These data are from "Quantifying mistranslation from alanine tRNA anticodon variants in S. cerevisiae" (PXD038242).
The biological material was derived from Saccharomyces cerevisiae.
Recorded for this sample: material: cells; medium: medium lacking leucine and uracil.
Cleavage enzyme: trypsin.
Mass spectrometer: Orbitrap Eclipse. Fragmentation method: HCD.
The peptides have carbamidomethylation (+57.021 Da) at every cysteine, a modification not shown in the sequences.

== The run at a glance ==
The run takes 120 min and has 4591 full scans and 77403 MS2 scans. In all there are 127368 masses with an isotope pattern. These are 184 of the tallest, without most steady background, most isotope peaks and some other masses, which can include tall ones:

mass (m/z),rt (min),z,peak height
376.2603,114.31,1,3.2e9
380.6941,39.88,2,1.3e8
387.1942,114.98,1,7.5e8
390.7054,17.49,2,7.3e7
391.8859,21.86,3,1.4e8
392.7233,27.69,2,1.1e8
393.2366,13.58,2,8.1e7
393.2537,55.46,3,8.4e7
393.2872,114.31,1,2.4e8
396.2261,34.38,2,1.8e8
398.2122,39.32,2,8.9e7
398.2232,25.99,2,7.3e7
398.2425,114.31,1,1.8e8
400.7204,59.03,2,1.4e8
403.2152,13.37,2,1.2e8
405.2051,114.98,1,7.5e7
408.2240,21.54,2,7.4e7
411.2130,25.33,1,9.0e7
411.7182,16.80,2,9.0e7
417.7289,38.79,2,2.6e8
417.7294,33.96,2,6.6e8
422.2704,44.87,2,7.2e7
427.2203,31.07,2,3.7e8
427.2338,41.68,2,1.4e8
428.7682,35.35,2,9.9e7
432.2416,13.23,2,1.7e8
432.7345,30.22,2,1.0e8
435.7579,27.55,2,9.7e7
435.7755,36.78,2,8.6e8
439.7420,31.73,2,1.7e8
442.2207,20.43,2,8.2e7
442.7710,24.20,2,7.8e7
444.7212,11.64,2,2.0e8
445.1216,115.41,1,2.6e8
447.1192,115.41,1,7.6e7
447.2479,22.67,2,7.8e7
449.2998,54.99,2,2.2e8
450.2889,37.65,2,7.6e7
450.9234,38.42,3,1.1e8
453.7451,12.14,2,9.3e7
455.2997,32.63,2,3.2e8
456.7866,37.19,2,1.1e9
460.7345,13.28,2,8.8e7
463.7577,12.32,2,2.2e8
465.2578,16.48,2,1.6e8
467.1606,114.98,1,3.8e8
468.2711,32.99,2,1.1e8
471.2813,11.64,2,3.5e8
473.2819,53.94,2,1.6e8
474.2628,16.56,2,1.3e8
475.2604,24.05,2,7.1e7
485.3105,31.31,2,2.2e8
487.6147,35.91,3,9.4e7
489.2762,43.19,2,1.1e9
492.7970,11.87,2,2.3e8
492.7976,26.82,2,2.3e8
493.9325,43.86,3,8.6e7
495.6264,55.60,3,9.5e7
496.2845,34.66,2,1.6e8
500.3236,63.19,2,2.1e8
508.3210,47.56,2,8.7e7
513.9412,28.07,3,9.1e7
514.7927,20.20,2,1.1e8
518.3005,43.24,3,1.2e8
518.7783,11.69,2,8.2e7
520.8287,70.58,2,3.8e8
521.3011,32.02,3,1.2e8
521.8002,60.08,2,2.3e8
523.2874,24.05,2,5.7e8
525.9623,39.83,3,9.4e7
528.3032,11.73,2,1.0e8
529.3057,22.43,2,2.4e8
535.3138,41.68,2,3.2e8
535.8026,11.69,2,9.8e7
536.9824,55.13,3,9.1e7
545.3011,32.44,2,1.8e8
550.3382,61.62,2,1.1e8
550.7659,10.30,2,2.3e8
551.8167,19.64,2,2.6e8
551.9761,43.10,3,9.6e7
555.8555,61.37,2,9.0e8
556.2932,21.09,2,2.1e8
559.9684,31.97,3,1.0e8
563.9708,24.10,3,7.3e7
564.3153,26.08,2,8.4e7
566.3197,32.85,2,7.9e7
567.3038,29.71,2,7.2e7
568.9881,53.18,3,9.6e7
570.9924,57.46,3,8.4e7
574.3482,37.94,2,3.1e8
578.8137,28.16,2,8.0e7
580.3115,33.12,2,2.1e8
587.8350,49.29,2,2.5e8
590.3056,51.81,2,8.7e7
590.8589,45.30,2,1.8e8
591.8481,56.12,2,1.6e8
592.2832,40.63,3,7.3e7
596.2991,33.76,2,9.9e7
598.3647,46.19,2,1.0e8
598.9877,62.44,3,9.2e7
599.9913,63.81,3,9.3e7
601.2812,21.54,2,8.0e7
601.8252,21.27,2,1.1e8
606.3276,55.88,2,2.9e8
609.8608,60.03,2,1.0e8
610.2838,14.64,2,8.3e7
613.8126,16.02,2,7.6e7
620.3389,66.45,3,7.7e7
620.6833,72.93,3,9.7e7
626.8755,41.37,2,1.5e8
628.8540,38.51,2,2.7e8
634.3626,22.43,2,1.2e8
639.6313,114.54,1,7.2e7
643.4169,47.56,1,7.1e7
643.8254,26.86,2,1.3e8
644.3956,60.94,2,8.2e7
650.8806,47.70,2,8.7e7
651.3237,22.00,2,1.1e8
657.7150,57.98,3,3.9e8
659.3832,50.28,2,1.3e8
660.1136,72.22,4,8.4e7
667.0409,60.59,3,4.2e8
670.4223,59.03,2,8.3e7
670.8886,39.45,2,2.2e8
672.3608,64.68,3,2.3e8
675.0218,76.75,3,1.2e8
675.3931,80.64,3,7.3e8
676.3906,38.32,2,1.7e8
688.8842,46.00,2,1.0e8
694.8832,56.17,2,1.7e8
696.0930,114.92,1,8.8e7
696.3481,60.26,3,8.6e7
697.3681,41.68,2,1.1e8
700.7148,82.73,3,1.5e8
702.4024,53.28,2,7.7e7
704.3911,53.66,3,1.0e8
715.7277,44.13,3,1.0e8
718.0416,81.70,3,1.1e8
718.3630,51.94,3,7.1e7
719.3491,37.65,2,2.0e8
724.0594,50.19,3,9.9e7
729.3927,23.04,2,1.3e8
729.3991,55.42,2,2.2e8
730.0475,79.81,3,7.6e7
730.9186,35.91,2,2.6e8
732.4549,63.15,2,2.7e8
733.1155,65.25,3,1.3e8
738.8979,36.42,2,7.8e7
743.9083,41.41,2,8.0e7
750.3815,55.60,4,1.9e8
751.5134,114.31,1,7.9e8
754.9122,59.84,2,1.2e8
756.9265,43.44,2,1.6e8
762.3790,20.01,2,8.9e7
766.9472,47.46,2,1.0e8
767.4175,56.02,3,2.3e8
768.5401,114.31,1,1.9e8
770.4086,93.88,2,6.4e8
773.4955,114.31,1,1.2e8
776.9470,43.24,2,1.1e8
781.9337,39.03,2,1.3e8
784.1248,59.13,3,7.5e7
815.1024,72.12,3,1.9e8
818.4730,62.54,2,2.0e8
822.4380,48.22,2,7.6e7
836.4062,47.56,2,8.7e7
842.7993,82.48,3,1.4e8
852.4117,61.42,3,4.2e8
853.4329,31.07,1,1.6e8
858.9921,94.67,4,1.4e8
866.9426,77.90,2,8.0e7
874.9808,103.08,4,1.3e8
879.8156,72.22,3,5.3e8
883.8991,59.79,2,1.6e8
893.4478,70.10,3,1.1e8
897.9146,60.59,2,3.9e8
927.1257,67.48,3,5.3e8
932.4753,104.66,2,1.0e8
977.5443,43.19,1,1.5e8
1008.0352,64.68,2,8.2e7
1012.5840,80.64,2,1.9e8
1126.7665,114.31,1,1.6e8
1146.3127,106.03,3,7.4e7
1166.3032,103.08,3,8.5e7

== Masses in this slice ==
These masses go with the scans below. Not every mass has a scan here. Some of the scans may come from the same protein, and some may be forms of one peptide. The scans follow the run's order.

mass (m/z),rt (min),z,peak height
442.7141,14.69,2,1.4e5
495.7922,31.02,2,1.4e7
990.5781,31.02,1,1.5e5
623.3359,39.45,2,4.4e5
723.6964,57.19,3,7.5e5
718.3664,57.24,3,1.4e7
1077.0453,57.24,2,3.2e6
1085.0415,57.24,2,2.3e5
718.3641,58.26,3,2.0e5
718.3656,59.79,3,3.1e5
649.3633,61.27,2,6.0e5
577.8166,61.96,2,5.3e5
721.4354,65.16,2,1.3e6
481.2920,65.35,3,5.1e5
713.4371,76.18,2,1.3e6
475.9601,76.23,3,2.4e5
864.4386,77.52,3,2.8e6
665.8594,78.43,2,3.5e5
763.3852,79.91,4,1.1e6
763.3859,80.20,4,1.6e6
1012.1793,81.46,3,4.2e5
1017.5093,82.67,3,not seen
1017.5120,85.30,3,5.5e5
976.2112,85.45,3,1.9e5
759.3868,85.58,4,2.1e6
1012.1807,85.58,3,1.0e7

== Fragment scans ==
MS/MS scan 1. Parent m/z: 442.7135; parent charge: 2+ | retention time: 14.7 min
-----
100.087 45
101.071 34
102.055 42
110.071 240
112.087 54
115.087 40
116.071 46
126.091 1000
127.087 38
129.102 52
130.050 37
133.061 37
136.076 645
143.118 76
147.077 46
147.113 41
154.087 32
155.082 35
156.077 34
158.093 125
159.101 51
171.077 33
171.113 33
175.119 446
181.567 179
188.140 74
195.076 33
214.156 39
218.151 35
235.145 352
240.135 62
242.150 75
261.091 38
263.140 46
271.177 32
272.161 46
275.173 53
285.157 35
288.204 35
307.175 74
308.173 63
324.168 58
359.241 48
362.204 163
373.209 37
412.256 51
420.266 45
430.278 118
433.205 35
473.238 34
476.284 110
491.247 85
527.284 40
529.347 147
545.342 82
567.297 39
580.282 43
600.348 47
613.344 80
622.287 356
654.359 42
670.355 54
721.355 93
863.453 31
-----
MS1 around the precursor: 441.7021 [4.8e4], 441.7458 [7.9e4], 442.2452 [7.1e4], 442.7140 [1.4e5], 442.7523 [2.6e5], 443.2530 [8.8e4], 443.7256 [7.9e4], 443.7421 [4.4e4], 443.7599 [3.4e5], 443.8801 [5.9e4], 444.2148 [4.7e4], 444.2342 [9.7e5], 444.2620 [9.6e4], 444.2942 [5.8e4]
First choice: YVMESGAK
Posterior probability: 0.99
Annotated peaks: Y immonium (136.076); y6+ (622.287); a2+ (235.145); y4+ (362.204); y7+ (721.355); y5+ (491.247); y3+ (275.173); y1-H2O+ (129.102); b2+ (263.140); E immonium (102.055); y1+ (147.113); y2+ (218.151); y5-H2O+ (473.238)

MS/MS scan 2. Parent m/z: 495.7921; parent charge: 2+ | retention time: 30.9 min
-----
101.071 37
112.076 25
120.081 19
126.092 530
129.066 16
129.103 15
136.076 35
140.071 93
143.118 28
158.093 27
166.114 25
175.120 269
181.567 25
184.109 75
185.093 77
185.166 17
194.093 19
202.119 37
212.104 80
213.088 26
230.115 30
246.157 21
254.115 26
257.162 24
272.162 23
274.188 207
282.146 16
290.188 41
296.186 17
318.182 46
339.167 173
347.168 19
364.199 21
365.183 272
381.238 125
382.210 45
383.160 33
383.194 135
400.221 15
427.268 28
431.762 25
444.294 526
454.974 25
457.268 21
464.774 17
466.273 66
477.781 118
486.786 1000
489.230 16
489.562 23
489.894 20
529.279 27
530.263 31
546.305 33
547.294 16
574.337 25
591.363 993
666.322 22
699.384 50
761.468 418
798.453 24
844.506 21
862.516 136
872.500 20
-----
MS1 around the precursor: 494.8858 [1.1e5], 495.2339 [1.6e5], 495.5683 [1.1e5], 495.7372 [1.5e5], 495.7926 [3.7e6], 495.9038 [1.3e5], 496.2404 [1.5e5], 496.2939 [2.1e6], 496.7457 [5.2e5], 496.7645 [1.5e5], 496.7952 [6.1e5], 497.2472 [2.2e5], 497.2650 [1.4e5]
First choice: QTK[+42.0106]FK[+42.0106]VR
Posterior probability: 0.90
Annotated peaks: precursor-H2O++ (486.786); y4+ (591.363); K(ac)-NH3 immonium (126.092); y3+ (444.294); y5+ (761.468); y1+ (175.120); y2+ (274.188); y6+ (862.516); b3-NH3+ (383.194); y5++ (381.238); b2-H2O+ (212.104); b5-H2O+ (699.384); int(K[+42.0106]F) (318.182); b3-H2O+ (382.210); int(K[+42.0106]F-CO) (290.188); a2+ (202.119); a1+ (101.071); b4-NH3+ (530.263); b2+ (230.115); K(ac) immonium (143.118); y3-NH3+ (427.268); y1-NH3+ (158.093); b4-H2O+ (529.279); b2-NH3+ (213.088); y6++ (431.762); y4-NH3+ (574.337); y2-NH3+ (257.162); b6-H2O+ (798.453); int(TK[+42.0106]) (272.162); y6-H2O+ (844.506); F immonium (120.081); y4++ (296.186); b4+ (547.294); b3+ (400.221)

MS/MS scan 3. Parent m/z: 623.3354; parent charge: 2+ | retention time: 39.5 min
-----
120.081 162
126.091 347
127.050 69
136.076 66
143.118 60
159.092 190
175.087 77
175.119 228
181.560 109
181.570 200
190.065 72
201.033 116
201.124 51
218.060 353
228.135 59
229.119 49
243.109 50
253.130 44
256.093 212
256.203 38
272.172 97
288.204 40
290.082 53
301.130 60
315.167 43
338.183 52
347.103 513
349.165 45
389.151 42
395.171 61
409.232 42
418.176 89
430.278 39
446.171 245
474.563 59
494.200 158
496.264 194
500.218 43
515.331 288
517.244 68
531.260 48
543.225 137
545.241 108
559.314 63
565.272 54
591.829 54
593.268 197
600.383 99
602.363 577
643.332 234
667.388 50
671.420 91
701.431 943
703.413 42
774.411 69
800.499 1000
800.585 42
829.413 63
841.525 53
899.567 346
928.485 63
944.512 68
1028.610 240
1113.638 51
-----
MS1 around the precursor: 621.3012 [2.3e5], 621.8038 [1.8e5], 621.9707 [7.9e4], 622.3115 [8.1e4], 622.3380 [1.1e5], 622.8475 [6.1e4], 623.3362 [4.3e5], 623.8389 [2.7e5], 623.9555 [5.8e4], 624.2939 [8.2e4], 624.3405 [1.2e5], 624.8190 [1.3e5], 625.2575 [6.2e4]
First choice: GCEVVVSGK[+42.0106]LR
Posterior probability: 0.99
Annotated peaks: y7+ (800.499); y6+ (701.431); y5+ (602.363); b3+ (347.103); b2+ (218.060); K(ac)-NH3 immonium (126.091); y8+ (899.567); y4+ (515.331); b4+ (446.171); y9+ (1028.610); y1+ (175.119); b5+ (545.241); a4+ (418.176); a2+ (190.065); a5+ (517.244); K(ac) immonium (143.118); int(GK[+42.0106]) (228.135); int(CE) (290.082); int(EV-CO) (201.124); int(EV) (229.119); int(SGK[+42.0106]) (315.167); int(CEV) (389.151); y2+ (288.204)

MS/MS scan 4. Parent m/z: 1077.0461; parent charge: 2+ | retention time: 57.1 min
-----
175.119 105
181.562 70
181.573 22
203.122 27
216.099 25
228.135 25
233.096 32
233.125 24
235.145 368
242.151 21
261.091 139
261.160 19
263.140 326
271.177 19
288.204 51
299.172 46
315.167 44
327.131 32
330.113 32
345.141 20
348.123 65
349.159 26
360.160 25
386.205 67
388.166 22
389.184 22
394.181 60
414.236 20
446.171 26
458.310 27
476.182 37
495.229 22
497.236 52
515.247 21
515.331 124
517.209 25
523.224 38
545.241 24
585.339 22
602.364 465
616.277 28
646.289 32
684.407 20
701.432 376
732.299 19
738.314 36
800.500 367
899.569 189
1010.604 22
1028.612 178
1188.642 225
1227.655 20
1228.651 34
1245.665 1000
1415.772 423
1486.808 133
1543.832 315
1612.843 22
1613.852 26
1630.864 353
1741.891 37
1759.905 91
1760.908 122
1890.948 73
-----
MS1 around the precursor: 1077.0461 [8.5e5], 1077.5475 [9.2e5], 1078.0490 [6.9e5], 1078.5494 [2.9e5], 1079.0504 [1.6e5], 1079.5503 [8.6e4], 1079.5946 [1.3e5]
Compared with scan 3, the neutral mass is about 907.42 Da heavier. Recurring here: scan 3's y1+, y2+, y4+, y5+, y6+, y7+, y8+ and y9+.
First choice: YVMESGAK[+42.0106]GCEVVVSGK[+42.0106]LR
Posterior probability: 0.90
Annotated peaks: y11+ (1245.665); y5+ (602.364); y12+ (1415.772); y6+ (701.432); a2+ (235.145); y7+ (800.500); y15+ (1630.864); b2+ (263.140); y14+ (1543.832); y10+ (1188.642); y8+ (899.569); y9+ (1028.612); int(ME) (261.091); y13+ (1486.808); y4+ (515.331); y16+ 13C (1760.908); y1+ (175.119); y16+ (1759.905); y17+ (1890.948); int(SGAK[+42.0106]) (386.205); int(MES) (348.123); b3+ (394.181); y2+ (288.204); int(GAK[+42.0106]) (299.172); int(SGK[+42.0106]) (315.167); b4+ (523.224); y16-H2O+ (1741.891); b7+ (738.314); int(ME-CO) (233.096); int(MES-H2O) (330.113); y3+ (458.310); y15-H2O+ 13C (1613.852); int(GCEV) (446.171); int(VME) (360.160); int(K[+42.0106]G) (228.135); int(K[+42.0106]GCE) (517.209); int(SGA) (216.099); y9-H2O+ (1010.604); y5-NH3+ (585.339); a4+ (495.229); int(K[+42.0106]GC) (388.166); y15-H2O+ (1612.843); int(AK[+42.0106]) (242.151); int(VSGK[+42.0106]) (414.236); int(ESGA) (345.141); y11-H2O+ (1227.655); y6-NH3+ (684.407); y2-NH3+ (271.177)

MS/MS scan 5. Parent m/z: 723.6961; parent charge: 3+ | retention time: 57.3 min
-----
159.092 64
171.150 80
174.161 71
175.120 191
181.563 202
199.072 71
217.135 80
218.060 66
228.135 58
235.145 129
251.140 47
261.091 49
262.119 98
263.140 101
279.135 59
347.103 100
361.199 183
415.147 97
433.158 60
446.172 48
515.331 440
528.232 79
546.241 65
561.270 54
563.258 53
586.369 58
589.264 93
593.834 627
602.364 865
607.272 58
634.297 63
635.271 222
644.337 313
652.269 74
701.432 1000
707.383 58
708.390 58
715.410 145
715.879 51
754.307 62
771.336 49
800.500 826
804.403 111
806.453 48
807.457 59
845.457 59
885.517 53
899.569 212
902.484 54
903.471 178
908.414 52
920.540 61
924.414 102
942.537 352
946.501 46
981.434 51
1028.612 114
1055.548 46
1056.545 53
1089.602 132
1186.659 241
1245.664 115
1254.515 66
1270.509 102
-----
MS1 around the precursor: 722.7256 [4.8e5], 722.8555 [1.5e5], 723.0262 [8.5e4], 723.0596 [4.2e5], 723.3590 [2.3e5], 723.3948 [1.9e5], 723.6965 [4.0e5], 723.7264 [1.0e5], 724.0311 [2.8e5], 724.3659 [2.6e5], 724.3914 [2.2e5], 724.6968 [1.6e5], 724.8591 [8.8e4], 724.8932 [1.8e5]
Relative to scan 4, the neutral mass is about 15.99 Da heavier. Recurring here: scan 4's y1+, y4+, y5+, y6+, y7+, y8+, y9+ and y11+. Shifted by that mass: scan 4's b7+ to 754.307.
First choice: YVM[+15.9949]ESGAK[+42.0106]GCEVVVSGK[+42.0106]LR
Posterior probability: 0.90
Annotated peaks: y6+ (701.432); y5+ (602.364); y7+ (800.500); y4+ (515.331); y8+ (899.569); y1+ (175.120); a2+ (235.145); y11+ (1245.664); y9+ (1028.612); b11+ (1270.509); b8+ (924.414); b2+ (263.140); int(GCE) (347.103); int(GC) (218.060); b7+ (754.307); y12++ (708.390); int(K[+42.0106]G) (228.135); b9+ (981.434); int(GCEV) (446.172)

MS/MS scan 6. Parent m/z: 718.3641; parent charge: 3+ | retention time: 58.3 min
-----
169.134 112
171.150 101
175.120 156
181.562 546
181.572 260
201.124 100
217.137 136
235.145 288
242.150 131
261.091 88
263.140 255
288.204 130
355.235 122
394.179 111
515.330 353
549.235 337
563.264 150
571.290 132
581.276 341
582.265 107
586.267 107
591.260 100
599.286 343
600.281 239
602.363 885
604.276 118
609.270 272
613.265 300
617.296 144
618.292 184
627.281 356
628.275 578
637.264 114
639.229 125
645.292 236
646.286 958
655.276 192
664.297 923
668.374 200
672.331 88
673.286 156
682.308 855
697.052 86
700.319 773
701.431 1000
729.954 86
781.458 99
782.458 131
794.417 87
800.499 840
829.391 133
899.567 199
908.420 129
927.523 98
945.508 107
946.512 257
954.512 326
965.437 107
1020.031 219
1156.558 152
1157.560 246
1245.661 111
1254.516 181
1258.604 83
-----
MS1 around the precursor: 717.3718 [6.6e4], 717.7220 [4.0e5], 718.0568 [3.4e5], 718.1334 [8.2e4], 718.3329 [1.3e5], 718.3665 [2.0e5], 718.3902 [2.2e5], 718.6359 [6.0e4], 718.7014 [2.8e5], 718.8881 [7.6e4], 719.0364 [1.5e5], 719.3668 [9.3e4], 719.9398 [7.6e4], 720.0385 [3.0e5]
The same neutral mass as scan 4, at another charge. The peaks in common include that scan's y1+, y2+, y4+, y5+, y6+, y7+, y8+ and y11+.
First choice: YVMESGAK[+42.0106]GCEVVVSGK[+42.0106]LR
Posterior probability: 0.90
Annotated peaks: y6+ (701.431); y5+ (602.363); y7+ (800.499); y4+ (515.330); a2+ (235.145); b2+ (263.140); y8+ (899.567); b11+ (1254.516); y1+ (175.120); y2+ (288.204); b8+ (908.420); y11+ (1245.661); b3+ (394.179); b9+ (965.437)

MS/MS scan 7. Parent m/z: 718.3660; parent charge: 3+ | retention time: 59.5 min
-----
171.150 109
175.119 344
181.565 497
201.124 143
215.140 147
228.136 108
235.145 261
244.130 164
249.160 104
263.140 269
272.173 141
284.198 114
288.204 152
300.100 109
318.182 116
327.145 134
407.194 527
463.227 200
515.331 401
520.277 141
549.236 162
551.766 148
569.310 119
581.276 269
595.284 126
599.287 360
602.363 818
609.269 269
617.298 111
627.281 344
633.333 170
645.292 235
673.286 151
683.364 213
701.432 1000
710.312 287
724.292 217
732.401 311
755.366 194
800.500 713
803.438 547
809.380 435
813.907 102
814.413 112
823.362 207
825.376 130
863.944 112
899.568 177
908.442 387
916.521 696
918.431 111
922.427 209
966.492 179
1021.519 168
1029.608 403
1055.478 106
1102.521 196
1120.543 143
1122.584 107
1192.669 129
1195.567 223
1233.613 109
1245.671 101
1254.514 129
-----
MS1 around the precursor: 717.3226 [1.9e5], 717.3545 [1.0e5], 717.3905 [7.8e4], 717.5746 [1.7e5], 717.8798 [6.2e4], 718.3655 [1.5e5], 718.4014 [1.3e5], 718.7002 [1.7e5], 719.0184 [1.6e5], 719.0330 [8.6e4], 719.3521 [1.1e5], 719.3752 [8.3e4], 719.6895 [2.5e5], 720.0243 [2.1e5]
Same neutral mass as scan 4, at another charge, but 2 min later. Recurring here: scan 4's y1+, y2+, y4+, y5+, y6+, y7+, y8+ and y11+.
First choice: YVMESGAK[+42.0106]GCEVVVSGK[+42.0106]LR
Posterior probability: 0.85
Annotated peaks: y6+ (701.432); y5+ (602.363); y7+ (800.500); y4+ (515.331); y1+ (175.119); b2+ (263.140); a2+ (235.145); y8+ (899.568); int(VSG) (244.130); y2+ (288.204); b11+ (1254.514); y11+ (1245.671)

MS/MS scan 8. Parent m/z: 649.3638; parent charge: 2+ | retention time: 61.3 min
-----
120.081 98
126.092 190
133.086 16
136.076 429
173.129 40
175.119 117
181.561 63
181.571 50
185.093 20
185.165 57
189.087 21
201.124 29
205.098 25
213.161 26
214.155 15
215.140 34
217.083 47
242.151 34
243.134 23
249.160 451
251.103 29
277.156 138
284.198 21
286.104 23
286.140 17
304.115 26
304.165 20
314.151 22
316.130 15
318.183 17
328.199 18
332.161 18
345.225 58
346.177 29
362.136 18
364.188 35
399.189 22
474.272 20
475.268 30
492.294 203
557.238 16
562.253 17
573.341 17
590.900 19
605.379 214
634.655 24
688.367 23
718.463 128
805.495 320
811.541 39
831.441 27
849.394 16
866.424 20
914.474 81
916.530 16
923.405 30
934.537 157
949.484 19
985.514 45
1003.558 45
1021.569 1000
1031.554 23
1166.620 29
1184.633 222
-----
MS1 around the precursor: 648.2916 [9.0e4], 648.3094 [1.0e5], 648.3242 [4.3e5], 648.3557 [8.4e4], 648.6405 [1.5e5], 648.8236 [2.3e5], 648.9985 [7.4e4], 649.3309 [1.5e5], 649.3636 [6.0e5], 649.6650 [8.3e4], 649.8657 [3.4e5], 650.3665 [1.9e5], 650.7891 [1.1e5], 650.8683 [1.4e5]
First choice: IYSESLLFK[+42.0106]R
Posterior probability: 0.99
Annotated peaks: y8+ (1021.569); a2+ (249.160); Y immonium (136.076); y6+ (805.495); y9+ (1184.633); y4+ (605.379); y3+ (492.294); K(ac)-NH3 immonium (126.092); y7+ (934.537); b2+ (277.156); y5+ (718.463); y1+ (175.119); F immonium (120.081); y2+ (345.225); int(SE) (217.083); y8-H2O+ (1003.558); int(SL-CO) (173.129); b3+ (364.188); y3-NH3+ (475.268); int(YS) (251.103); int(SL) (201.124); b3-H2O+ (346.177); y9-H2O+ (1166.620); int(SES) (304.115); int(SES-H2O) (286.104); int(SE-CO) (189.087); y2-NH3+ (328.199); int(FK[+42.0106]) (318.183); b5-H2O+ (562.253); y7-H2O+ (916.530)

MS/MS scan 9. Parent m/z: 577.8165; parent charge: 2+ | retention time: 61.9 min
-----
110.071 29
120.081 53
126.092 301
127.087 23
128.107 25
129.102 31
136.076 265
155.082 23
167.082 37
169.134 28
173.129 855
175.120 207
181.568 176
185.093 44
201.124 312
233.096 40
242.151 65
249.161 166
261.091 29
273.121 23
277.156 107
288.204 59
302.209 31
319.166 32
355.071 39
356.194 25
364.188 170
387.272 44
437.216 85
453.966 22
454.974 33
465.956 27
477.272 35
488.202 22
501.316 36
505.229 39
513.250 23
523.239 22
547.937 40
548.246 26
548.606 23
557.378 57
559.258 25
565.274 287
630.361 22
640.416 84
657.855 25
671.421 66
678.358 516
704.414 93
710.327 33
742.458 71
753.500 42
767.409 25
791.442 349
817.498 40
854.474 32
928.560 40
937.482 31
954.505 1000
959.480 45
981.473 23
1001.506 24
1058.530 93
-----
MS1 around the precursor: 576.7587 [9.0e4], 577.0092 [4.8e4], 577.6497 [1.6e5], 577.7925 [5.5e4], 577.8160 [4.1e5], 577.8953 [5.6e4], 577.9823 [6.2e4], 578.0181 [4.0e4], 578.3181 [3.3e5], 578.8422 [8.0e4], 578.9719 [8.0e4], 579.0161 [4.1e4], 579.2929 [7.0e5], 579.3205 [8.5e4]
First choice: TVYLIQFDR
Posterior probability: 0.99
Annotated peaks: y7+ (954.505); a2+ (173.129); y5+ (678.358); y6+ (791.442); b2+ (201.124); y4+ (565.274); Y immonium (136.076); y1+ (175.120); b3+ (364.188); int(YL-CO) (249.161); int(YL) (277.156); y3+ (437.216); int(IQ) (242.151); F immonium (120.081); b4+ (477.272); y7-NH3+ (937.482); y4-NH3+ (548.246); y2-NH3+ (273.121)

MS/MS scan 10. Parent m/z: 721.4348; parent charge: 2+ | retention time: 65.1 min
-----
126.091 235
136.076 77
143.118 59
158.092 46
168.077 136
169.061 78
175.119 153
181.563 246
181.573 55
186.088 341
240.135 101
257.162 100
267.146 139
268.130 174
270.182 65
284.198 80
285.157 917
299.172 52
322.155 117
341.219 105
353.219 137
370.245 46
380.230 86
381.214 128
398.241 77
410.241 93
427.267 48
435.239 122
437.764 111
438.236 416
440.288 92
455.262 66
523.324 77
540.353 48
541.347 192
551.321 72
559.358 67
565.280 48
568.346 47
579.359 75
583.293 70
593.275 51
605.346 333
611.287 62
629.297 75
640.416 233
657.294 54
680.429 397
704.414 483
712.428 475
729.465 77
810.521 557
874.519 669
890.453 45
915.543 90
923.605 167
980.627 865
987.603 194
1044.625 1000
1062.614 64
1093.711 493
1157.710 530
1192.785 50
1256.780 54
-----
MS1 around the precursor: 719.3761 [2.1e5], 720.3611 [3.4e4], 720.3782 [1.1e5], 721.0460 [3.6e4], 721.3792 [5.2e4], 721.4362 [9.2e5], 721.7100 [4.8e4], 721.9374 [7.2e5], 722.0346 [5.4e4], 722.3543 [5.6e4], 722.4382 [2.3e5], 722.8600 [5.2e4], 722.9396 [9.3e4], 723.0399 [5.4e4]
First choice: QGVLGIK[+42.0106]VK[+42.0106]IM[+15.9949]R
Posterior probability: 0.90
Annotated peaks: y8+ (1044.625); b3+ (285.157); y8-CH4SO+ (980.627); y6+ (874.519); y6-CH4SO+ (810.521); y9+ (1157.710); y9-CH4SO+ (1093.711); y5+ (704.414); precursor-H2O++ (712.428); b5-NH3+ (438.236); b2+ (186.088); y4+ (605.346); K(ac)-NH3 immonium (126.091); y5-CH4SO+ (640.416); y7+ (987.603); y4-CH4SO+ (541.347); b3-NH3+ (268.130); y7-CH4SO+ (923.605); y1+ (175.119); b3-H2O+ (267.146); b2-H2O+ (168.077); b4-NH3+ (381.214); y3+ (435.239); y2+ (322.155); y6++ (437.764); int(GIK[+42.0106]) (341.219); a3+ (257.162); int(K[+42.0106]VK[+42.0106]) (440.288); b4-H2O+ (380.230); int(IK[+42.0106]) (284.198); b2-NH3+ (169.061); b4+ (398.241); y9++ (579.359); b6-NH3+ (551.321); b5+ (455.262); int(K[+42.0106]V) (270.182); K(ac) immonium (143.118); y10+ (1256.780); y10-CH4SO+ (1192.785); a6+ (540.353); a5+ (427.267); b6+ (568.346); a4+ (370.245); a2+ (158.092)

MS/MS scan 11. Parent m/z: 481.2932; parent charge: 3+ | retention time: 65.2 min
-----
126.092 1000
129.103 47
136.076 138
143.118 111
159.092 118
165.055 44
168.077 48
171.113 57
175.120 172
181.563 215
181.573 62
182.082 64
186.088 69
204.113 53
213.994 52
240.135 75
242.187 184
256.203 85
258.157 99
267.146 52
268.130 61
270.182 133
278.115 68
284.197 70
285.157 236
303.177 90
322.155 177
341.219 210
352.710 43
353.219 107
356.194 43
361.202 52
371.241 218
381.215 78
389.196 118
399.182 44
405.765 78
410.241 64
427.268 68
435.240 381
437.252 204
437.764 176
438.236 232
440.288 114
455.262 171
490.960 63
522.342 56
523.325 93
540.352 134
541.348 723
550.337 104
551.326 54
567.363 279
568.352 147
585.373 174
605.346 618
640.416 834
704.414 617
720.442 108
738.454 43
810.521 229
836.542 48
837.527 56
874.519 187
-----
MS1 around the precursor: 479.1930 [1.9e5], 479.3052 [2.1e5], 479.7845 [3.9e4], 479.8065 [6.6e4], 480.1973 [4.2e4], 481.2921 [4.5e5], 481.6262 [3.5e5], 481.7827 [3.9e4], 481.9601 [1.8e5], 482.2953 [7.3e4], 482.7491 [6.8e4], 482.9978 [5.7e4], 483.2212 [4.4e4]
Same neutral mass as scan 10, in a different charge state and at about the same time. Recurring here: that scan's b6+, y1+, y2+, y3+, y4+, y5+, y6+ and y6++.
First choice: QGVLGIK[+42.0106]VK[+42.0106]IM[+15.9949]R
Posterior probability: 0.90
Annotated peaks: K(ac)-NH3 immonium (126.092); y5-CH4SO+ (640.416); y4-CH4SO+ (541.348); y4+ (605.346); y5+ (704.414); y3+ (435.240); b3+ (285.157); b5-NH3+ (438.236); y6-CH4SO+ (810.521); y3-CH4SO+ (371.241); int(GIK[+42.0106]) (341.219); b5-H2O+ (437.252); y6+ (874.519); y2+ (322.155); y6++ (437.764); y1+ (175.120); b5+ (455.262); b6+ (568.352); a6+ (540.352); int(GVL) (270.182); int(K[+42.0106]VK[+42.0106]) (440.288); K(ac) immonium (143.118); b7-H2O+ (720.442); b6-H2O+ (550.337); y2-CH4SO+ (258.157); y4++ (303.177); y6-CH4SO++ (405.765); b4-NH3+ (381.215); int(LGI) (284.197); b2+ (186.088); a5+ (427.268); b3-NH3+ (268.130); b8+ (837.527); b6-NH3+ (551.326); b3-H2O+ (267.146); b2-H2O+ (168.077); y5++ (352.710); b7+ (738.454)

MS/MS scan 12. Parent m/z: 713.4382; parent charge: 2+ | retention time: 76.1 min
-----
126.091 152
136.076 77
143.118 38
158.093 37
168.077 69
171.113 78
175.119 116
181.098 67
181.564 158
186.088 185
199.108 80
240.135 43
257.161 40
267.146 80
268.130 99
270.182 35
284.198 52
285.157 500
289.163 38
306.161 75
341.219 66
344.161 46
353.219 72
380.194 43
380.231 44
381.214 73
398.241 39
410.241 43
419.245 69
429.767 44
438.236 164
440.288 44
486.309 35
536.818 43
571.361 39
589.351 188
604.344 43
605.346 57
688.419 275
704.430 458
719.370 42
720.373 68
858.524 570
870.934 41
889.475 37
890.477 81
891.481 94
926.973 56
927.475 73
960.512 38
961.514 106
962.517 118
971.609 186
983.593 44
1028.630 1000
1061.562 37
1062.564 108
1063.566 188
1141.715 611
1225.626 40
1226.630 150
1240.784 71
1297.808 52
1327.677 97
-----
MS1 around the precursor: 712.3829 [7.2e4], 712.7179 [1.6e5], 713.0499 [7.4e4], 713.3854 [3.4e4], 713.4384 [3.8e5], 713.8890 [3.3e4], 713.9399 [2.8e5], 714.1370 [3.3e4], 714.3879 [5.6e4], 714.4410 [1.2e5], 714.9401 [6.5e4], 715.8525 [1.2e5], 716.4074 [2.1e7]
Against scan 10, this peptide measures about 15.99 Da lighter. Recurring here: scan 10's b2+, b3+, b4+ and y1+. Shifted by that mass: that scan's y2+ to 306.161, y3+ to 419.245, y4+ to 589.351, y5+ to 688.419, y6+ to 858.524.
First choice: QGVLGIK[+42.0106]VK[+42.0106]IMR
Posterior probability: 0.90
Annotated peaks: y8+ (1028.630); y9+ (1141.715); y6+ (858.524); b3+ (285.157); precursor-H2O++ (704.430); y5+ (688.419); y4+ (589.351); y7+ (971.609); b2+ (186.088); b5-NH3+ (438.236); K(ac)-NH3 immonium (126.091); y1+ (175.119); b3-NH3+ (268.130); b3-H2O+ (267.146); int(LG) (171.113); y2+ (306.161); b4-NH3+ (381.214); y10+ (1240.784); y3+ (419.245); b2-H2O+ (168.077); int(GIK[+42.0106]) (341.219); y11+ (1297.808); int(IK[+42.0106]) (284.198); b4-H2O+ (380.231); int(K[+42.0106]VK[+42.0106]) (440.288); y6++ (429.767); a3+ (257.161); y9++ (571.361); b4+ (398.241); K(ac) immonium (143.118); a2+ (158.093); int(K[+42.0106]V) (270.182); y7++ (486.309)

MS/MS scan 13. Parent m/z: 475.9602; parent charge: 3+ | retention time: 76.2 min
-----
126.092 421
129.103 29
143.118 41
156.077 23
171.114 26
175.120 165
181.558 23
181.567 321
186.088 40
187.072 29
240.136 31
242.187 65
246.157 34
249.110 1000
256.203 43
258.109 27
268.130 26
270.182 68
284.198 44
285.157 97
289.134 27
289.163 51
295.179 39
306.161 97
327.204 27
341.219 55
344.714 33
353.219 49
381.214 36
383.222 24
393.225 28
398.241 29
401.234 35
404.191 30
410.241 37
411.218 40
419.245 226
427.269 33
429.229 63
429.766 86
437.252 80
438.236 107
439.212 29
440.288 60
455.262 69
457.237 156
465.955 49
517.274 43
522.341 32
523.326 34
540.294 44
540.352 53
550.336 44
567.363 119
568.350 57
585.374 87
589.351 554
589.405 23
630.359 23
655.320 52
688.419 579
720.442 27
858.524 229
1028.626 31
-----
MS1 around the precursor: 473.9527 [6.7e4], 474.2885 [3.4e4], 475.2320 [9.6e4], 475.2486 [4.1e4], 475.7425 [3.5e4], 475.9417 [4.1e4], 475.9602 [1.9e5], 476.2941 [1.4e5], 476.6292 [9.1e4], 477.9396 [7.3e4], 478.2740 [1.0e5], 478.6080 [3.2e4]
The same neutral mass as scan 12, at another charge and at about the same time. The peaks in common include that scan's y1+, y2+, y3+, y4+, y5+, y6+, y6++ and y8+.
First choice: QGVLGIK[+42.0106]VK[+42.0106]IMR
Posterior probability: 0.90
Annotated peaks: y5+ (688.419); y4+ (589.351); K(ac)-NH3 immonium (126.092); y6+ (858.524); y3+ (419.245); y1+ (175.120); b5-NH3+ (438.236); y2+ (306.161); b3+ (285.157); y6++ (429.766); b5-H2O+ (437.252); b5+ (455.262); int(K[+42.0106]V) (270.182); int(K[+42.0106]V-CO) (242.187); int(K[+42.0106]VK[+42.0106]) (440.288); b6+ (568.350); int(GIK[+42.0106]) (341.219); a6+ (540.352); int(IK[+42.0106]) (284.198); b6-H2O+ (550.336); int(IK[+42.0106]-CO) (256.203); K(ac) immonium (143.118); b2+ (186.088); y4++ (295.179); b4-NH3+ (381.214); y3-H2O+ (401.234); y5++ (344.714); a5+ (427.269); y8+ (1028.626); b4+ (398.241); int(GVLG) (327.204); b7-H2O+ (720.442); y2-NH3+ (289.134); int(LG) (171.114); b3-NH3+ (268.130)

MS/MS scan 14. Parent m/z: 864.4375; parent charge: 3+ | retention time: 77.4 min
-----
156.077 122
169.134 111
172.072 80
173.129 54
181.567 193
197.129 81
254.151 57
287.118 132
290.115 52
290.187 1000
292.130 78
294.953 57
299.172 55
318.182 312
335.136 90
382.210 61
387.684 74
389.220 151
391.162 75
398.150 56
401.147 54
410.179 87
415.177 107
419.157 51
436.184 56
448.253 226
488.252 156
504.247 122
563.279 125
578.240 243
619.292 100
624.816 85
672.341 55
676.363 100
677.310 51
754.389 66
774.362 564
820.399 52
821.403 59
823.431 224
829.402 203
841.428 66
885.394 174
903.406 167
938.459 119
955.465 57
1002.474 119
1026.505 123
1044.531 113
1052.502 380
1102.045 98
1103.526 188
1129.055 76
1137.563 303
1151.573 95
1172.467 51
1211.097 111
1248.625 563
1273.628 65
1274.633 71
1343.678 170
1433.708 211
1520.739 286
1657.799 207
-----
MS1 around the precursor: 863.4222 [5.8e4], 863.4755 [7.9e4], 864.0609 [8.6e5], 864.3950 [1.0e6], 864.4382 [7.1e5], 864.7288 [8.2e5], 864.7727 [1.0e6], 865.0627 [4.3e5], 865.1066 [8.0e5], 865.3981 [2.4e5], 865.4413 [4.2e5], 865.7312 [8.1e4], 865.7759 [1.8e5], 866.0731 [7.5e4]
First choice: K[+42.0106]FADGFLIHSGQPVNDFIDTATR
Posterior probability: 0.99
Annotated peaks: a2+ (290.187); y11+ (1248.625); y9+ (1052.502); b2+ (318.182); y21++ (1137.563); y14+ (1520.739); y4+ (448.253); y7+ (823.431); y13+ (1433.708); y15+ (1657.799); y15++ (829.402); b12+ (1343.678); b3+ (389.220); y5+ (563.279); b4+ (504.247); y8+ (938.459); y19++ (1044.531); int(PV-CO) (169.134); y22++ (1211.097); y6+ (676.363); y20++ (1102.045); y10+ (1151.573); int(HSGQ) (410.179); y11++ (624.816); int(PV) (197.129); y21-NH3++ (1129.055); int(FADG) (391.162); int(GQPV) (382.210); b12++ (672.341); y15-H2O++ (820.399)

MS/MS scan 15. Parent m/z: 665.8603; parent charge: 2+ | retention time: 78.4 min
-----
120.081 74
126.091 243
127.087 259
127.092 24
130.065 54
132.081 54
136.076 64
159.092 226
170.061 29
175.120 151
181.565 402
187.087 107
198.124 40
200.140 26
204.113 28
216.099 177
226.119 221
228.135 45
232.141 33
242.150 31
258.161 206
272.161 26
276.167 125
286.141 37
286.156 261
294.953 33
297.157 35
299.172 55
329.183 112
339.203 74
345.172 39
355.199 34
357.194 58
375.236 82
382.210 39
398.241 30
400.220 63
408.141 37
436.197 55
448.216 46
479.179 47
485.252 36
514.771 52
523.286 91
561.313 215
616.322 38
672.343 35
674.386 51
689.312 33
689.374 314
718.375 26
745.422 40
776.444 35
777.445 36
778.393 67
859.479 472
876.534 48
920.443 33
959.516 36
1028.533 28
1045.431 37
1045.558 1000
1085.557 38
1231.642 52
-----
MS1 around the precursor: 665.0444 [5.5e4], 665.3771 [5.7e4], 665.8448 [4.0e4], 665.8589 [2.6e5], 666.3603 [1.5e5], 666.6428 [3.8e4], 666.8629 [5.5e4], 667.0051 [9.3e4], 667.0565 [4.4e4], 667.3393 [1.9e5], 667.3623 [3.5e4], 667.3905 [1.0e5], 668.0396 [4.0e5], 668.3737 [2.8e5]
First choice: VWWK[+42.0106]QWVTR
Posterior probability: 0.99
Annotated peaks: y7+ (1045.558); y6+ (859.479); y5+ (689.374); b2+ (286.156); K(ac)-NH3 immonium (126.091); W immonium (159.092); y4+ (561.313); a2+ (258.161); y1+ (175.120); y2+ (276.167); y7++ (523.286); y3+ (375.236); int(WK[+42.0106]) (357.194); int(K[+42.0106]Q) (299.172); y7-NH3++ (514.771); y8+ (1231.642); y8++ (616.322); int(WK[+42.0106]Q) (485.252); y5-NH3+ (672.343); y7-NH3+ (1028.533)

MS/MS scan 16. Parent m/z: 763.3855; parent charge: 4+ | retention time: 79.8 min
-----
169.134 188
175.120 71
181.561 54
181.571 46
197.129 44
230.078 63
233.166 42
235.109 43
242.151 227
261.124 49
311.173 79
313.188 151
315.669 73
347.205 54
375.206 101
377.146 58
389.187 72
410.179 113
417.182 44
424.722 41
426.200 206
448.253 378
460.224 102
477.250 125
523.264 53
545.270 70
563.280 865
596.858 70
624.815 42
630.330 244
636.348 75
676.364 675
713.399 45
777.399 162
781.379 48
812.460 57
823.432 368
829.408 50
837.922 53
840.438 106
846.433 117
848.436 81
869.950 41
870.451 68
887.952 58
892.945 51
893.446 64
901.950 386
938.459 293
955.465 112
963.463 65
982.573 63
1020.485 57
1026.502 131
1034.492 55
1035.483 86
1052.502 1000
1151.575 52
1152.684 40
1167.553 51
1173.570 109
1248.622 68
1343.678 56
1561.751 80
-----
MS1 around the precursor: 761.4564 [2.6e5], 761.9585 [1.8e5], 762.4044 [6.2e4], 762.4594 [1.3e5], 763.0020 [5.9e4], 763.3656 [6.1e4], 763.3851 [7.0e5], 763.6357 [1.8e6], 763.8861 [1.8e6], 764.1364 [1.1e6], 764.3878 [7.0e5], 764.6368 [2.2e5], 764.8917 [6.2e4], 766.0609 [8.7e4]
First choice: [+42.0106]-AKAM[+15.9949]K[+42.0106]FADGFLIHSGQPVNDFIDTATR
Posterior probability: 0.45
Other possibilities: AK[+42.0106]AM[+15.9949]K[+42.0106]FADGFLIHSGQPVNDFIDTATR, 0.15
Same sequence; the site is what is uncertain.
Annotated peaks (top candidate): y9+ (1052.502); y5+ (563.280); y6+ (676.364); b16++ (901.950); y4+ (448.253); y7+ (823.432); y8+ (938.459); b5+ (630.330); b2+ (242.151); int(PVND) (426.200); int(PV-CO) (169.134); b6+ (777.399); b3+ (313.188); int(HSGQ) (410.179); b4+ (460.224); y9-NH3+ (1035.483); b7+ (848.436); int(PVN) (311.173); b5++ (315.669); int(AM[+15.9949]K[+42.0106]) (389.187); y1+ (175.120); y5-H2O+ (545.270); y11+ (1248.622); b8+ (963.463); b16-NH3++ (893.446); int(ND) (230.078); int(NDF) (377.146); b9+ (1020.485); y9-H2O+ (1034.492); y3+ (347.205); b15++ (837.922); y10+ (1151.575); b16-H2O++ (892.945); b10+ (1167.553); y15++ (829.408); b6-CH4SO+ (713.399); int(PV) (197.129); y11++ (624.815); b7++ (424.722)

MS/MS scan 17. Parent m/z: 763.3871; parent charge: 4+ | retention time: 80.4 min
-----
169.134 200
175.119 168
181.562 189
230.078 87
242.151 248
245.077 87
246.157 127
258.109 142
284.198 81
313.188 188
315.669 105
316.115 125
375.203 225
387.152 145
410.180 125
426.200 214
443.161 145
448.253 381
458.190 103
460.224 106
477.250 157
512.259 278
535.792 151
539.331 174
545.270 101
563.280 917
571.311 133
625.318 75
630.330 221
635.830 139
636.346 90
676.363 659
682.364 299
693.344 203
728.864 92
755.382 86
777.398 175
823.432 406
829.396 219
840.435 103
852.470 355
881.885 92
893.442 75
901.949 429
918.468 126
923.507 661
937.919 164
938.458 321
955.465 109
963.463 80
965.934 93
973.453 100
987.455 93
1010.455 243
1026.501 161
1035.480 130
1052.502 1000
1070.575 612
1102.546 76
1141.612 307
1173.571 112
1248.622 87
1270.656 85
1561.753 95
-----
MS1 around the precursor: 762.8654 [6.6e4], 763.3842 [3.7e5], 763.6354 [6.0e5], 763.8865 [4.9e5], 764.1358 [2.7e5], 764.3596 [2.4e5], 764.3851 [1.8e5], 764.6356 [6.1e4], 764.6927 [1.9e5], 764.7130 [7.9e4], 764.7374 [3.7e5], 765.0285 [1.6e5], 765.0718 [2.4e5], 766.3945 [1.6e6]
Against scan 14, this peptide measures about 459.23 Da heavier. Shared peaks include scan 14's y4+, y5+, y6+, y7+, y8+, y9+, y11+ and y15++. Moved by the same mass, divided by the ion's charge: that scan's b2+ to 777.398 (b6+ here), b4+ to 963.463 (b8+ here), b12++ to 901.949 (b16++ here).
First choice: AK[+42.0106]AM[+15.9949]K[+42.0106]FADGFLIHSGQPVNDFIDTATR
Posterior probability: 0.75
Other possibilities: [+42.0106]-AKAM[+15.9949]K[+42.0106]FADGFLIHSGQPVNDFIDTATR, 0.10
Same sequence; the site is what is uncertain.
Annotated peaks (top candidate): y9+ (1052.502); y5+ (563.280); y6+ (676.363); b16++ (901.949); y7+ (823.432); y4+ (448.253); y8+ (938.458); b2+ (242.151); b5+ (630.330); y15++ (829.396); int(PVND) (426.200); b3+ (313.188); b6+ (777.398); y1+ (175.119); y9-NH3+ (1035.480); int(HSGQ) (410.180); b4+ (460.224); b5++ (315.669); y5-H2O+ (545.270); int(ND) (230.078); y11+ (1248.622); b8+ (963.463); b16-NH3++ (893.442)

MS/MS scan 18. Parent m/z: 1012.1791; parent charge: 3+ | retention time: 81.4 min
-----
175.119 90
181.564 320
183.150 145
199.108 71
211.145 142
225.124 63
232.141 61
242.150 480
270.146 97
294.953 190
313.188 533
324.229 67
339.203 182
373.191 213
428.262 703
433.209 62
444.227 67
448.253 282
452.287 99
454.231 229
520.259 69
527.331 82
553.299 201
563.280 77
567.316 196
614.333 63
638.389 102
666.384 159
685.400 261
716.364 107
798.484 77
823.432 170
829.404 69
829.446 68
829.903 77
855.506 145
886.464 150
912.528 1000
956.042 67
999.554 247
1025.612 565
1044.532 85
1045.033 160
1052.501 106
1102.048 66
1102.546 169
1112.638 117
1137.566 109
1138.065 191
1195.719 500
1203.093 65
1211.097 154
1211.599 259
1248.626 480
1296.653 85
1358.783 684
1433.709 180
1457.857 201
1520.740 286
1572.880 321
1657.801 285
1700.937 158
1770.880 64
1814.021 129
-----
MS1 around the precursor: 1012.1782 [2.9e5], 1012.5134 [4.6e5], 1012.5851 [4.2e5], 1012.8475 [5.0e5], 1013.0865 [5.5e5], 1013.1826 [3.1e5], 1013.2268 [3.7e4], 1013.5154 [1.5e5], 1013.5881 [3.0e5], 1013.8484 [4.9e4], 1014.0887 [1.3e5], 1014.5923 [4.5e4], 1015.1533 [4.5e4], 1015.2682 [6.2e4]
Relative to scan 14, the neutral mass is about 443.22 Da heavier. Shared peaks include scan 14's y13+, y14+, y15+, y15++, y19++, y20++, y21++ and y22++.
First choice: AK[+42.0106]AMK[+42.0106]FADGFLIHSGQPVNDFIDTATR
Posterior probability: 0.90
Annotated peaks: b3+ (313.188); y11+ (1248.626); b2+ (242.150); y14+ (1520.740); y15+ (1657.801); y4+ (448.253); y22++ 13C (1211.599); int(K[+42.0106]AM) (373.191); y21++ 13C (1138.065); y13+ (1433.709); y7+ (823.432); y20++ 13C (1102.546); y19++ 13C (1045.033); y22++ (1211.097); y21++ (1137.566); y9+ (1052.501); y1+ (175.119); y19++ (1044.532); y5+ (563.280); y15++ 13C (829.903); int(AMK[+42.0106]F) (520.259); y15++ (829.404); b4+ (444.227); y20++ (1102.048); y16+ (1770.880); b2-NH3+ (225.124); b5+ (614.333); int(DGFL) (433.209)

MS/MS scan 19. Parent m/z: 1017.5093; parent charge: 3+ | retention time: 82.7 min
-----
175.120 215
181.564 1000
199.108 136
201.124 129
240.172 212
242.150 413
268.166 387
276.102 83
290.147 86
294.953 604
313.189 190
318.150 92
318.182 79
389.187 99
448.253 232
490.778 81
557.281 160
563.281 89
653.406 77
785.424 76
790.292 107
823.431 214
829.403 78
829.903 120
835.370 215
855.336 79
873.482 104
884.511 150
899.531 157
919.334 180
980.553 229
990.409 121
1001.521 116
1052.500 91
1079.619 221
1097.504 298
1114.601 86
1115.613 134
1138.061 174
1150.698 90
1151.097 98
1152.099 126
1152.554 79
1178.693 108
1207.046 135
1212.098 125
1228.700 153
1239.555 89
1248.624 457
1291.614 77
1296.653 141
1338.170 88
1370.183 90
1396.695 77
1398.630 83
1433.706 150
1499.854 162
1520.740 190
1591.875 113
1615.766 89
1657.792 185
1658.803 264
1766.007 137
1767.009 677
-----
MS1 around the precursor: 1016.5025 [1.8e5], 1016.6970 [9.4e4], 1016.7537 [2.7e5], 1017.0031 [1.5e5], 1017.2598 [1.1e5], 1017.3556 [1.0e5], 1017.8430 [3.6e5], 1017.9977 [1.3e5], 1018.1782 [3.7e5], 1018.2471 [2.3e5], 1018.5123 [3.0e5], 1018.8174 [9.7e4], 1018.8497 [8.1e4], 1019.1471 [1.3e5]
First choice: AK[+42.0106]AM[+15.9949]K[+42.0106]FADGFLIHSGQPVNDFIDTATR
Posterior probability: 0.40
Annotated peaks: y11+ (1248.624); b2+ (242.150); y15+ 13C (1658.803); y4+ (448.253); y1+ (175.120); y7+ (823.431); y14+ (1520.740); b3+ (313.189); y15+ (1657.792); y13+ (1433.706); y15++ 13C (829.903); int(K[+42.0106]AM[+15.9949]) (389.187); y9+ (1052.500); y5+ (563.281); int(GFL) (318.182); y15++ (829.403)

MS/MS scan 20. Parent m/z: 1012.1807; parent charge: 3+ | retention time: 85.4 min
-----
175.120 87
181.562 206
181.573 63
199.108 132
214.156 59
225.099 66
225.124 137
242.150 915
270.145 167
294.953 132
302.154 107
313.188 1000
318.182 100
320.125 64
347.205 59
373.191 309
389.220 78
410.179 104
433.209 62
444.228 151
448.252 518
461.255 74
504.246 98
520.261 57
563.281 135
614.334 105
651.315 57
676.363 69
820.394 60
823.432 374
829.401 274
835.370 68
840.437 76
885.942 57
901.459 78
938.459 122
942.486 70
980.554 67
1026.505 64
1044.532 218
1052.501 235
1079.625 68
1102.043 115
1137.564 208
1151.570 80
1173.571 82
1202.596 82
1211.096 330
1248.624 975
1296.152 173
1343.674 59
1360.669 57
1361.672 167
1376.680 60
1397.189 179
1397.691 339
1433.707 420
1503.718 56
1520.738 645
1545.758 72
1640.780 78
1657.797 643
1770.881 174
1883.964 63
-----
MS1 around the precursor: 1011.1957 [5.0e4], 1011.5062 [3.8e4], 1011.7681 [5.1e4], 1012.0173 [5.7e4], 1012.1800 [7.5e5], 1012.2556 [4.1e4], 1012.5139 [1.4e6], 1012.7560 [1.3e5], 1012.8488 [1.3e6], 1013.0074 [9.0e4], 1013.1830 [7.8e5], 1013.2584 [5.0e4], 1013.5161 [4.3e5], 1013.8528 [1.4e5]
The same precursor as scan 18, but 4 min later. Shared peaks include that scan's y14+, y15+, y15++, y16+, y19++, y20++, y21++ and y22++.
First choice: AK[+42.0106]AMK[+42.0106]FADGFLIHSGQPVNDFIDTATR
Posterior probability: 0.90
Annotated peaks: b3+ (313.188); y11+ (1248.624); b2+ (242.150); y14+ (1520.738); y15+ (1657.797); y4+ (448.252); y13+ (1433.707); y7+ (823.432); y25++ 13C (1397.691); y22++ (1211.096); int(K[+42.0106]AM) (373.191); y15++ (829.401); y9+ (1052.501); y19++ (1044.532); y21++ (1137.564); y25++ (1397.189); y16+ (1770.881); y23++ (1296.152); y24++ (1361.672); b4+ (444.228); b2-NH3+ (225.124); y5+ (563.281); y8+ (938.459); y20++ (1102.043); int(MK[+42.0106]) (302.154); b5+ (614.334); int(HSGQ) (410.179); int(K[+42.0106]F) (318.182); int(K[+42.0106]FAD) (504.246); y1+ (175.120); y22-NH3++ (1202.596); y15-NH3+ (1640.780); int(K[+42.0106]FA) (389.220); b17++ (942.486); y6+ (676.363); int(HS) (225.099); int(DGF) (320.125); b17+ (1883.964); int(DGFL) (433.209); y12+ (1376.680); y15-H2O++ (820.394); a2+ (214.156); y3+ (347.205); int(AMK[+42.0106]F) (520.261); y16++ (885.942); y14-NH3+ (1503.718)

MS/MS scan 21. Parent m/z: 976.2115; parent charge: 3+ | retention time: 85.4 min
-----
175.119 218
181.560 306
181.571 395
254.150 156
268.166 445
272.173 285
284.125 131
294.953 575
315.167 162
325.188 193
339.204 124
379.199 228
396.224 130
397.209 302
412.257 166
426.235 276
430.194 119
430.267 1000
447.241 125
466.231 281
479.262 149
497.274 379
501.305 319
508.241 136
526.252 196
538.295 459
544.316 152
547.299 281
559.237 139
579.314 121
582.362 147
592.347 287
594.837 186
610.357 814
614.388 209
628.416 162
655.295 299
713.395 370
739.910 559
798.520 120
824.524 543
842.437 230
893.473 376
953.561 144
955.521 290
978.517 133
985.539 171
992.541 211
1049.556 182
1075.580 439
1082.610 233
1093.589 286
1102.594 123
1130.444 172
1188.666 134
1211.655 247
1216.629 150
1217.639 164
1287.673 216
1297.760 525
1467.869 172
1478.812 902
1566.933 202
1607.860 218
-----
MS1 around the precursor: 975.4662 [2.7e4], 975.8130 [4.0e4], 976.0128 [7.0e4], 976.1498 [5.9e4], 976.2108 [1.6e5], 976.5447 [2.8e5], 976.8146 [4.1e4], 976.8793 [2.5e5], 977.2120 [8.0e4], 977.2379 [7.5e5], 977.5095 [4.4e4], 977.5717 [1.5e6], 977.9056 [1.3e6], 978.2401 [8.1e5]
First choice: TGPK[+42.0106]ALPDAVTIIEPK[+42.0106]EEEPILAPSVK
Posterior probability: 0.85
Annotated peaks: y4+ (430.267); y13+ (1478.812); b6+ (610.357); y13++ (739.910); y8+ (824.524); b11-H2O++ (538.295); int(PK[+42.0106]) (268.166); b11-H2O+ (1075.580); b5+ (497.274); b9+ (893.473); y5+ (501.305); int(EPK[+42.0106]) (397.209); int(PK[+42.0106]EEE) (655.295); b6-H2O+ (592.347); b11+ (1093.589); b11++ (547.299); b4+ (426.235); y11+ (1211.655); y10+ (1082.610); int(EPK[+42.0106]-H2O) (379.199); y14+ (1607.860); b10+ (992.541); y6+ (614.388); int(EPK[+42.0106]E) (526.252); int(GPK[+42.0106]) (325.188); b12-H2O++ (594.837); y4-H2O+ (412.257); b5-H2O+ (479.262); a6+ (582.362); y9+ (953.561); b12-H2O+ (1188.666); b18-H2O++ (978.517); int(PDA) (284.125); int(GPK[+42.0106]A) (396.224); b9++ (447.241); int(PK[+42.0106]A) (339.204)

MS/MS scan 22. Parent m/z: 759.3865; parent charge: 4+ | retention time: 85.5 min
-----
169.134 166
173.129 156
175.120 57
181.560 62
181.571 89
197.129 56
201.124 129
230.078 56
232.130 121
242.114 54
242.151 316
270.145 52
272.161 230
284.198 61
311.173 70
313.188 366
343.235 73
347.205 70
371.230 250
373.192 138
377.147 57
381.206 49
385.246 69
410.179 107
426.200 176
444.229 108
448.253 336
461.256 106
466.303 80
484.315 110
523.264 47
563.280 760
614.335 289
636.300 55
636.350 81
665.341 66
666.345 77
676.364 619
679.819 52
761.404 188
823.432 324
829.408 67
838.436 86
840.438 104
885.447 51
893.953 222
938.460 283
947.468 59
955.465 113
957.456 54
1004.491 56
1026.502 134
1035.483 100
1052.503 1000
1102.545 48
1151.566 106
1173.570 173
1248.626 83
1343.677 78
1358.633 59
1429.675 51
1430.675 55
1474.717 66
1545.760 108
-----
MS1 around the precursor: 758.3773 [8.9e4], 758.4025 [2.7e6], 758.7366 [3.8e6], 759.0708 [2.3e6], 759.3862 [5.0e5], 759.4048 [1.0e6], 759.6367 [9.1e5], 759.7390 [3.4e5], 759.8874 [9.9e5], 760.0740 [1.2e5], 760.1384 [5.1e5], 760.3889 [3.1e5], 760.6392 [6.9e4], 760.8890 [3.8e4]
Same neutral mass as scan 18, in a different charge state, but 4 min later. The peaks in common include that scan's b5+, y1+, y4+, y5+, y7+, y9+, y11+ and y15++.
First choice: AK[+42.0106]AMK[+42.0106]FADGFLIHSGQPVNDFIDTATR
Posterior probability: 0.60
Other possibilities: [+42.0106]-AKAMK[+42.0106]FADGFLIHSGQPVNDFIDTATR, 0.25
Same sequence; the site is what is uncertain.
Annotated peaks (top candidate): y9+ (1052.503); y5+ (563.280); y6+ (676.364); b3+ (313.188); y4+ (448.253); y7+ (823.432); b2+ (242.151); b5+ (614.335); y8+ (938.460); b16++ (893.953); b6+ (761.404); int(PVND) (426.200); int(PV-CO) (169.134); int(K[+42.0106]AM) (373.192); b4+ (444.229); int(HSGQ) (410.179); b10+ (1151.566); y9-NH3+ (1035.483); y11+ (1248.626); int(PVN) (311.173); y3+ (347.205); y15++ (829.408); b8+ (947.468); y1+ (175.120); int(NDF) (377.147); int(PV) (197.129); b9+ (1004.491); int(ND) (230.078); b16-NH3++ (885.447); b6++ (381.206)

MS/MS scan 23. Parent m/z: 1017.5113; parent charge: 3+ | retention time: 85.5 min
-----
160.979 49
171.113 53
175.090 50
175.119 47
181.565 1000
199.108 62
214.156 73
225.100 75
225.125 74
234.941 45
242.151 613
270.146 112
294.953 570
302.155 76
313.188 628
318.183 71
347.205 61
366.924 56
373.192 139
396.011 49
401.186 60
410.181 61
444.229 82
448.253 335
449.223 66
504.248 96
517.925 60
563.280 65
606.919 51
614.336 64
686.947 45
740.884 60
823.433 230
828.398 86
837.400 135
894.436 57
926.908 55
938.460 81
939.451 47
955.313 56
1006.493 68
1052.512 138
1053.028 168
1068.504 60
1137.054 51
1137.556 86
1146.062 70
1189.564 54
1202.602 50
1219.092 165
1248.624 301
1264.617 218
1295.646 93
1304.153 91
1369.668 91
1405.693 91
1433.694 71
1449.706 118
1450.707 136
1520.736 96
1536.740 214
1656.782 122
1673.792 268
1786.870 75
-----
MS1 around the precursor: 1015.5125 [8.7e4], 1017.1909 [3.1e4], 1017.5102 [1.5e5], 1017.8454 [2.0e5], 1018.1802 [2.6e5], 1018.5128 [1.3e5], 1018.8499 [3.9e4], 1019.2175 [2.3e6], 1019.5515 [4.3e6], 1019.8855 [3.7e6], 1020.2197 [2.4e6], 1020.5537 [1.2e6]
Against scan 20, the neutral mass is about 15.99 Da heavier. Shared peaks include that scan's y4+, y5+, y7+, y8+, y9+, y11+, y13+ and y14+. Shifted by that mass, divided by the ion's charge: that scan's y15+ to 1673.792, y15++ to 837.400, y16+ to 1786.870, y22++ to 1219.092, y23++ to 1304.153.
First choice: AK[+42.0106]AMK[+42.0106]FADGFLIH[+15.9949]SGQPVNDFIDTATR
Posterior probability: 0.55
Other possibilities: AK[+42.0106]AMK[+42.0106]FADGFLIHSGQP[+15.9949]VNDFIDTATR, 0.35
Same sequence; the site is what is uncertain.
Annotated peaks (top candidate): b3+ (313.188); b2+ (242.151); y4+ (448.253); y11+ (1248.624); y15+ (1673.792); y7+ (823.433); y22++ (1219.092); int(K[+42.0106]AM) (373.192); y9+ (1052.512); y15++ (837.400); y14+ (1520.736); int(K[+42.0106]FAD) (504.248); y23-NH3++ (1295.646); y23++ (1304.153); y24++ (1369.668); y21-NH3++ 13C (1137.556); y15-H2O++ (828.398); b4+ (444.229); y8+ (938.460); int(MK[+42.0106]) (302.155); y16+ (1786.870); b2-NH3+ (225.125); a2+ (214.156); y13+ (1433.694); int(K[+42.0106]F) (318.183); int(MK[+42.0106]F) (449.223); y5+ (563.280); b5+ (614.336); y3+ (347.205); y21-NH3++ (1137.054); y1+ (175.119)

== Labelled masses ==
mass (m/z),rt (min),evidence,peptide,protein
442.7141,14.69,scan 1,YVMESGAK,RPS3
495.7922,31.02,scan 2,QTK[+42.0106]FK[+42.0106]VR,RPL38
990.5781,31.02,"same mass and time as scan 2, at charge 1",QTK[+42.0106]FK[+42.0106]VR,RPL38
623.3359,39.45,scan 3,GCEVVVSGK[+42.0106]LR,RPS3
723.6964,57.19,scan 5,YVM[+15.9949]ESGAK[+42.0106]GCEVVVSGK[+42.0106]LR,RPS3
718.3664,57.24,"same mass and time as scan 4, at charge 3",YVMESGAK[+42.0106]GCEVVVSGK[+42.0106]LR,RPS3
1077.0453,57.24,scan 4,YVMESGAK[+42.0106]GCEVVVSGK[+42.0106]LR,RPS3
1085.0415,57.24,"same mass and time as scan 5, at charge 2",YVM[+15.9949]ESGAK[+42.0106]GCEVVVSGK[+42.0106]LR,RPS3
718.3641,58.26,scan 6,YVMESGAK[+42.0106]GCEVVVSGK[+42.0106]LR,RPS3
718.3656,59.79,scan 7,YVMESGAK[+42.0106]GCEVVVSGK[+42.0106]LR,RPS3
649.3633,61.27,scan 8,IYSESLLFK[+42.0106]R,TRS31
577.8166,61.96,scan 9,TVYLIQFDR,TRS31
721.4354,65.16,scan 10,QGVLGIK[+42.0106]VK[+42.0106]IM[+15.9949]R,RPS3
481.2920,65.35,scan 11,QGVLGIK[+42.0106]VK[+42.0106]IM[+15.9949]R,RPS3
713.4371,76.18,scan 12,QGVLGIK[+42.0106]VK[+42.0106]IMR,RPS3
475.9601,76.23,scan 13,QGVLGIK[+42.0106]VK[+42.0106]IMR,RPS3
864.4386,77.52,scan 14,K[+42.0106]FADGFLIHSGQPVNDFIDTATR,RPS3
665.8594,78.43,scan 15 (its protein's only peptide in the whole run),VWWK[+42.0106]QWVTR,ELO3 (rests on one peptide)
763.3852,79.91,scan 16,[+42.0106]-AKAM[+15.9949]K[+42.0106]FADGFLIHSGQPVNDFIDTATR (only a guess),"RPS3, if the peptide is right"
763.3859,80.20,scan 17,AK[+42.0106]AM[+15.9949]K[+42.0106]FADGFLIHSGQPVNDFIDTATR (site uncertain),RPS3
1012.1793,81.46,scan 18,AK[+42.0106]AMK[+42.0106]FADGFLIHSGQPVNDFIDTATR,RPS3
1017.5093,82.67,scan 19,AK[+42.0106]AM[+15.9949]K[+42.0106]FADGFLIHSGQPVNDFIDTATR (only a guess),"RPS3, if the peptide is right"
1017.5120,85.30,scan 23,AK[+42.0106]AMK[+42.0106]FADGFLIH[+15.9949]SGQPVNDFIDTATR (site uncertain),RPS3
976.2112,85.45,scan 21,TGPK[+42.0106]ALPDAVTIIEPK[+42.0106]EEEPILAPSVK,RPS3
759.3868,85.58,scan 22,AK[+42.0106]AMK[+42.0106]FADGFLIHSGQPVNDFIDTATR (site uncertain),RPS3
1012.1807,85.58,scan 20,AK[+42.0106]AMK[+42.0106]FADGFLIHSGQPVNDFIDTATR,RPS3

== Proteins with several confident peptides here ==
- Scans 1, 3, 4, 5, 6, 7, 10, 11, 12, 13, 14, 17, 18, 20, 21, 22 and 23: 7 peptides of Small ribosomal subunit protein uS3 (RPS3, P05750). These scans cover residues 125-143, 147-173, 179-190 and 197-223 of its 240 residues. Scans 16 and 19 may belong here too.
- Scans 8 and 9: 2 peptides of Trafficking protein particle complex subunit 31 (TRS31, Q03337). These scans cover residues 45-54 and 264-272 of its 283 residues.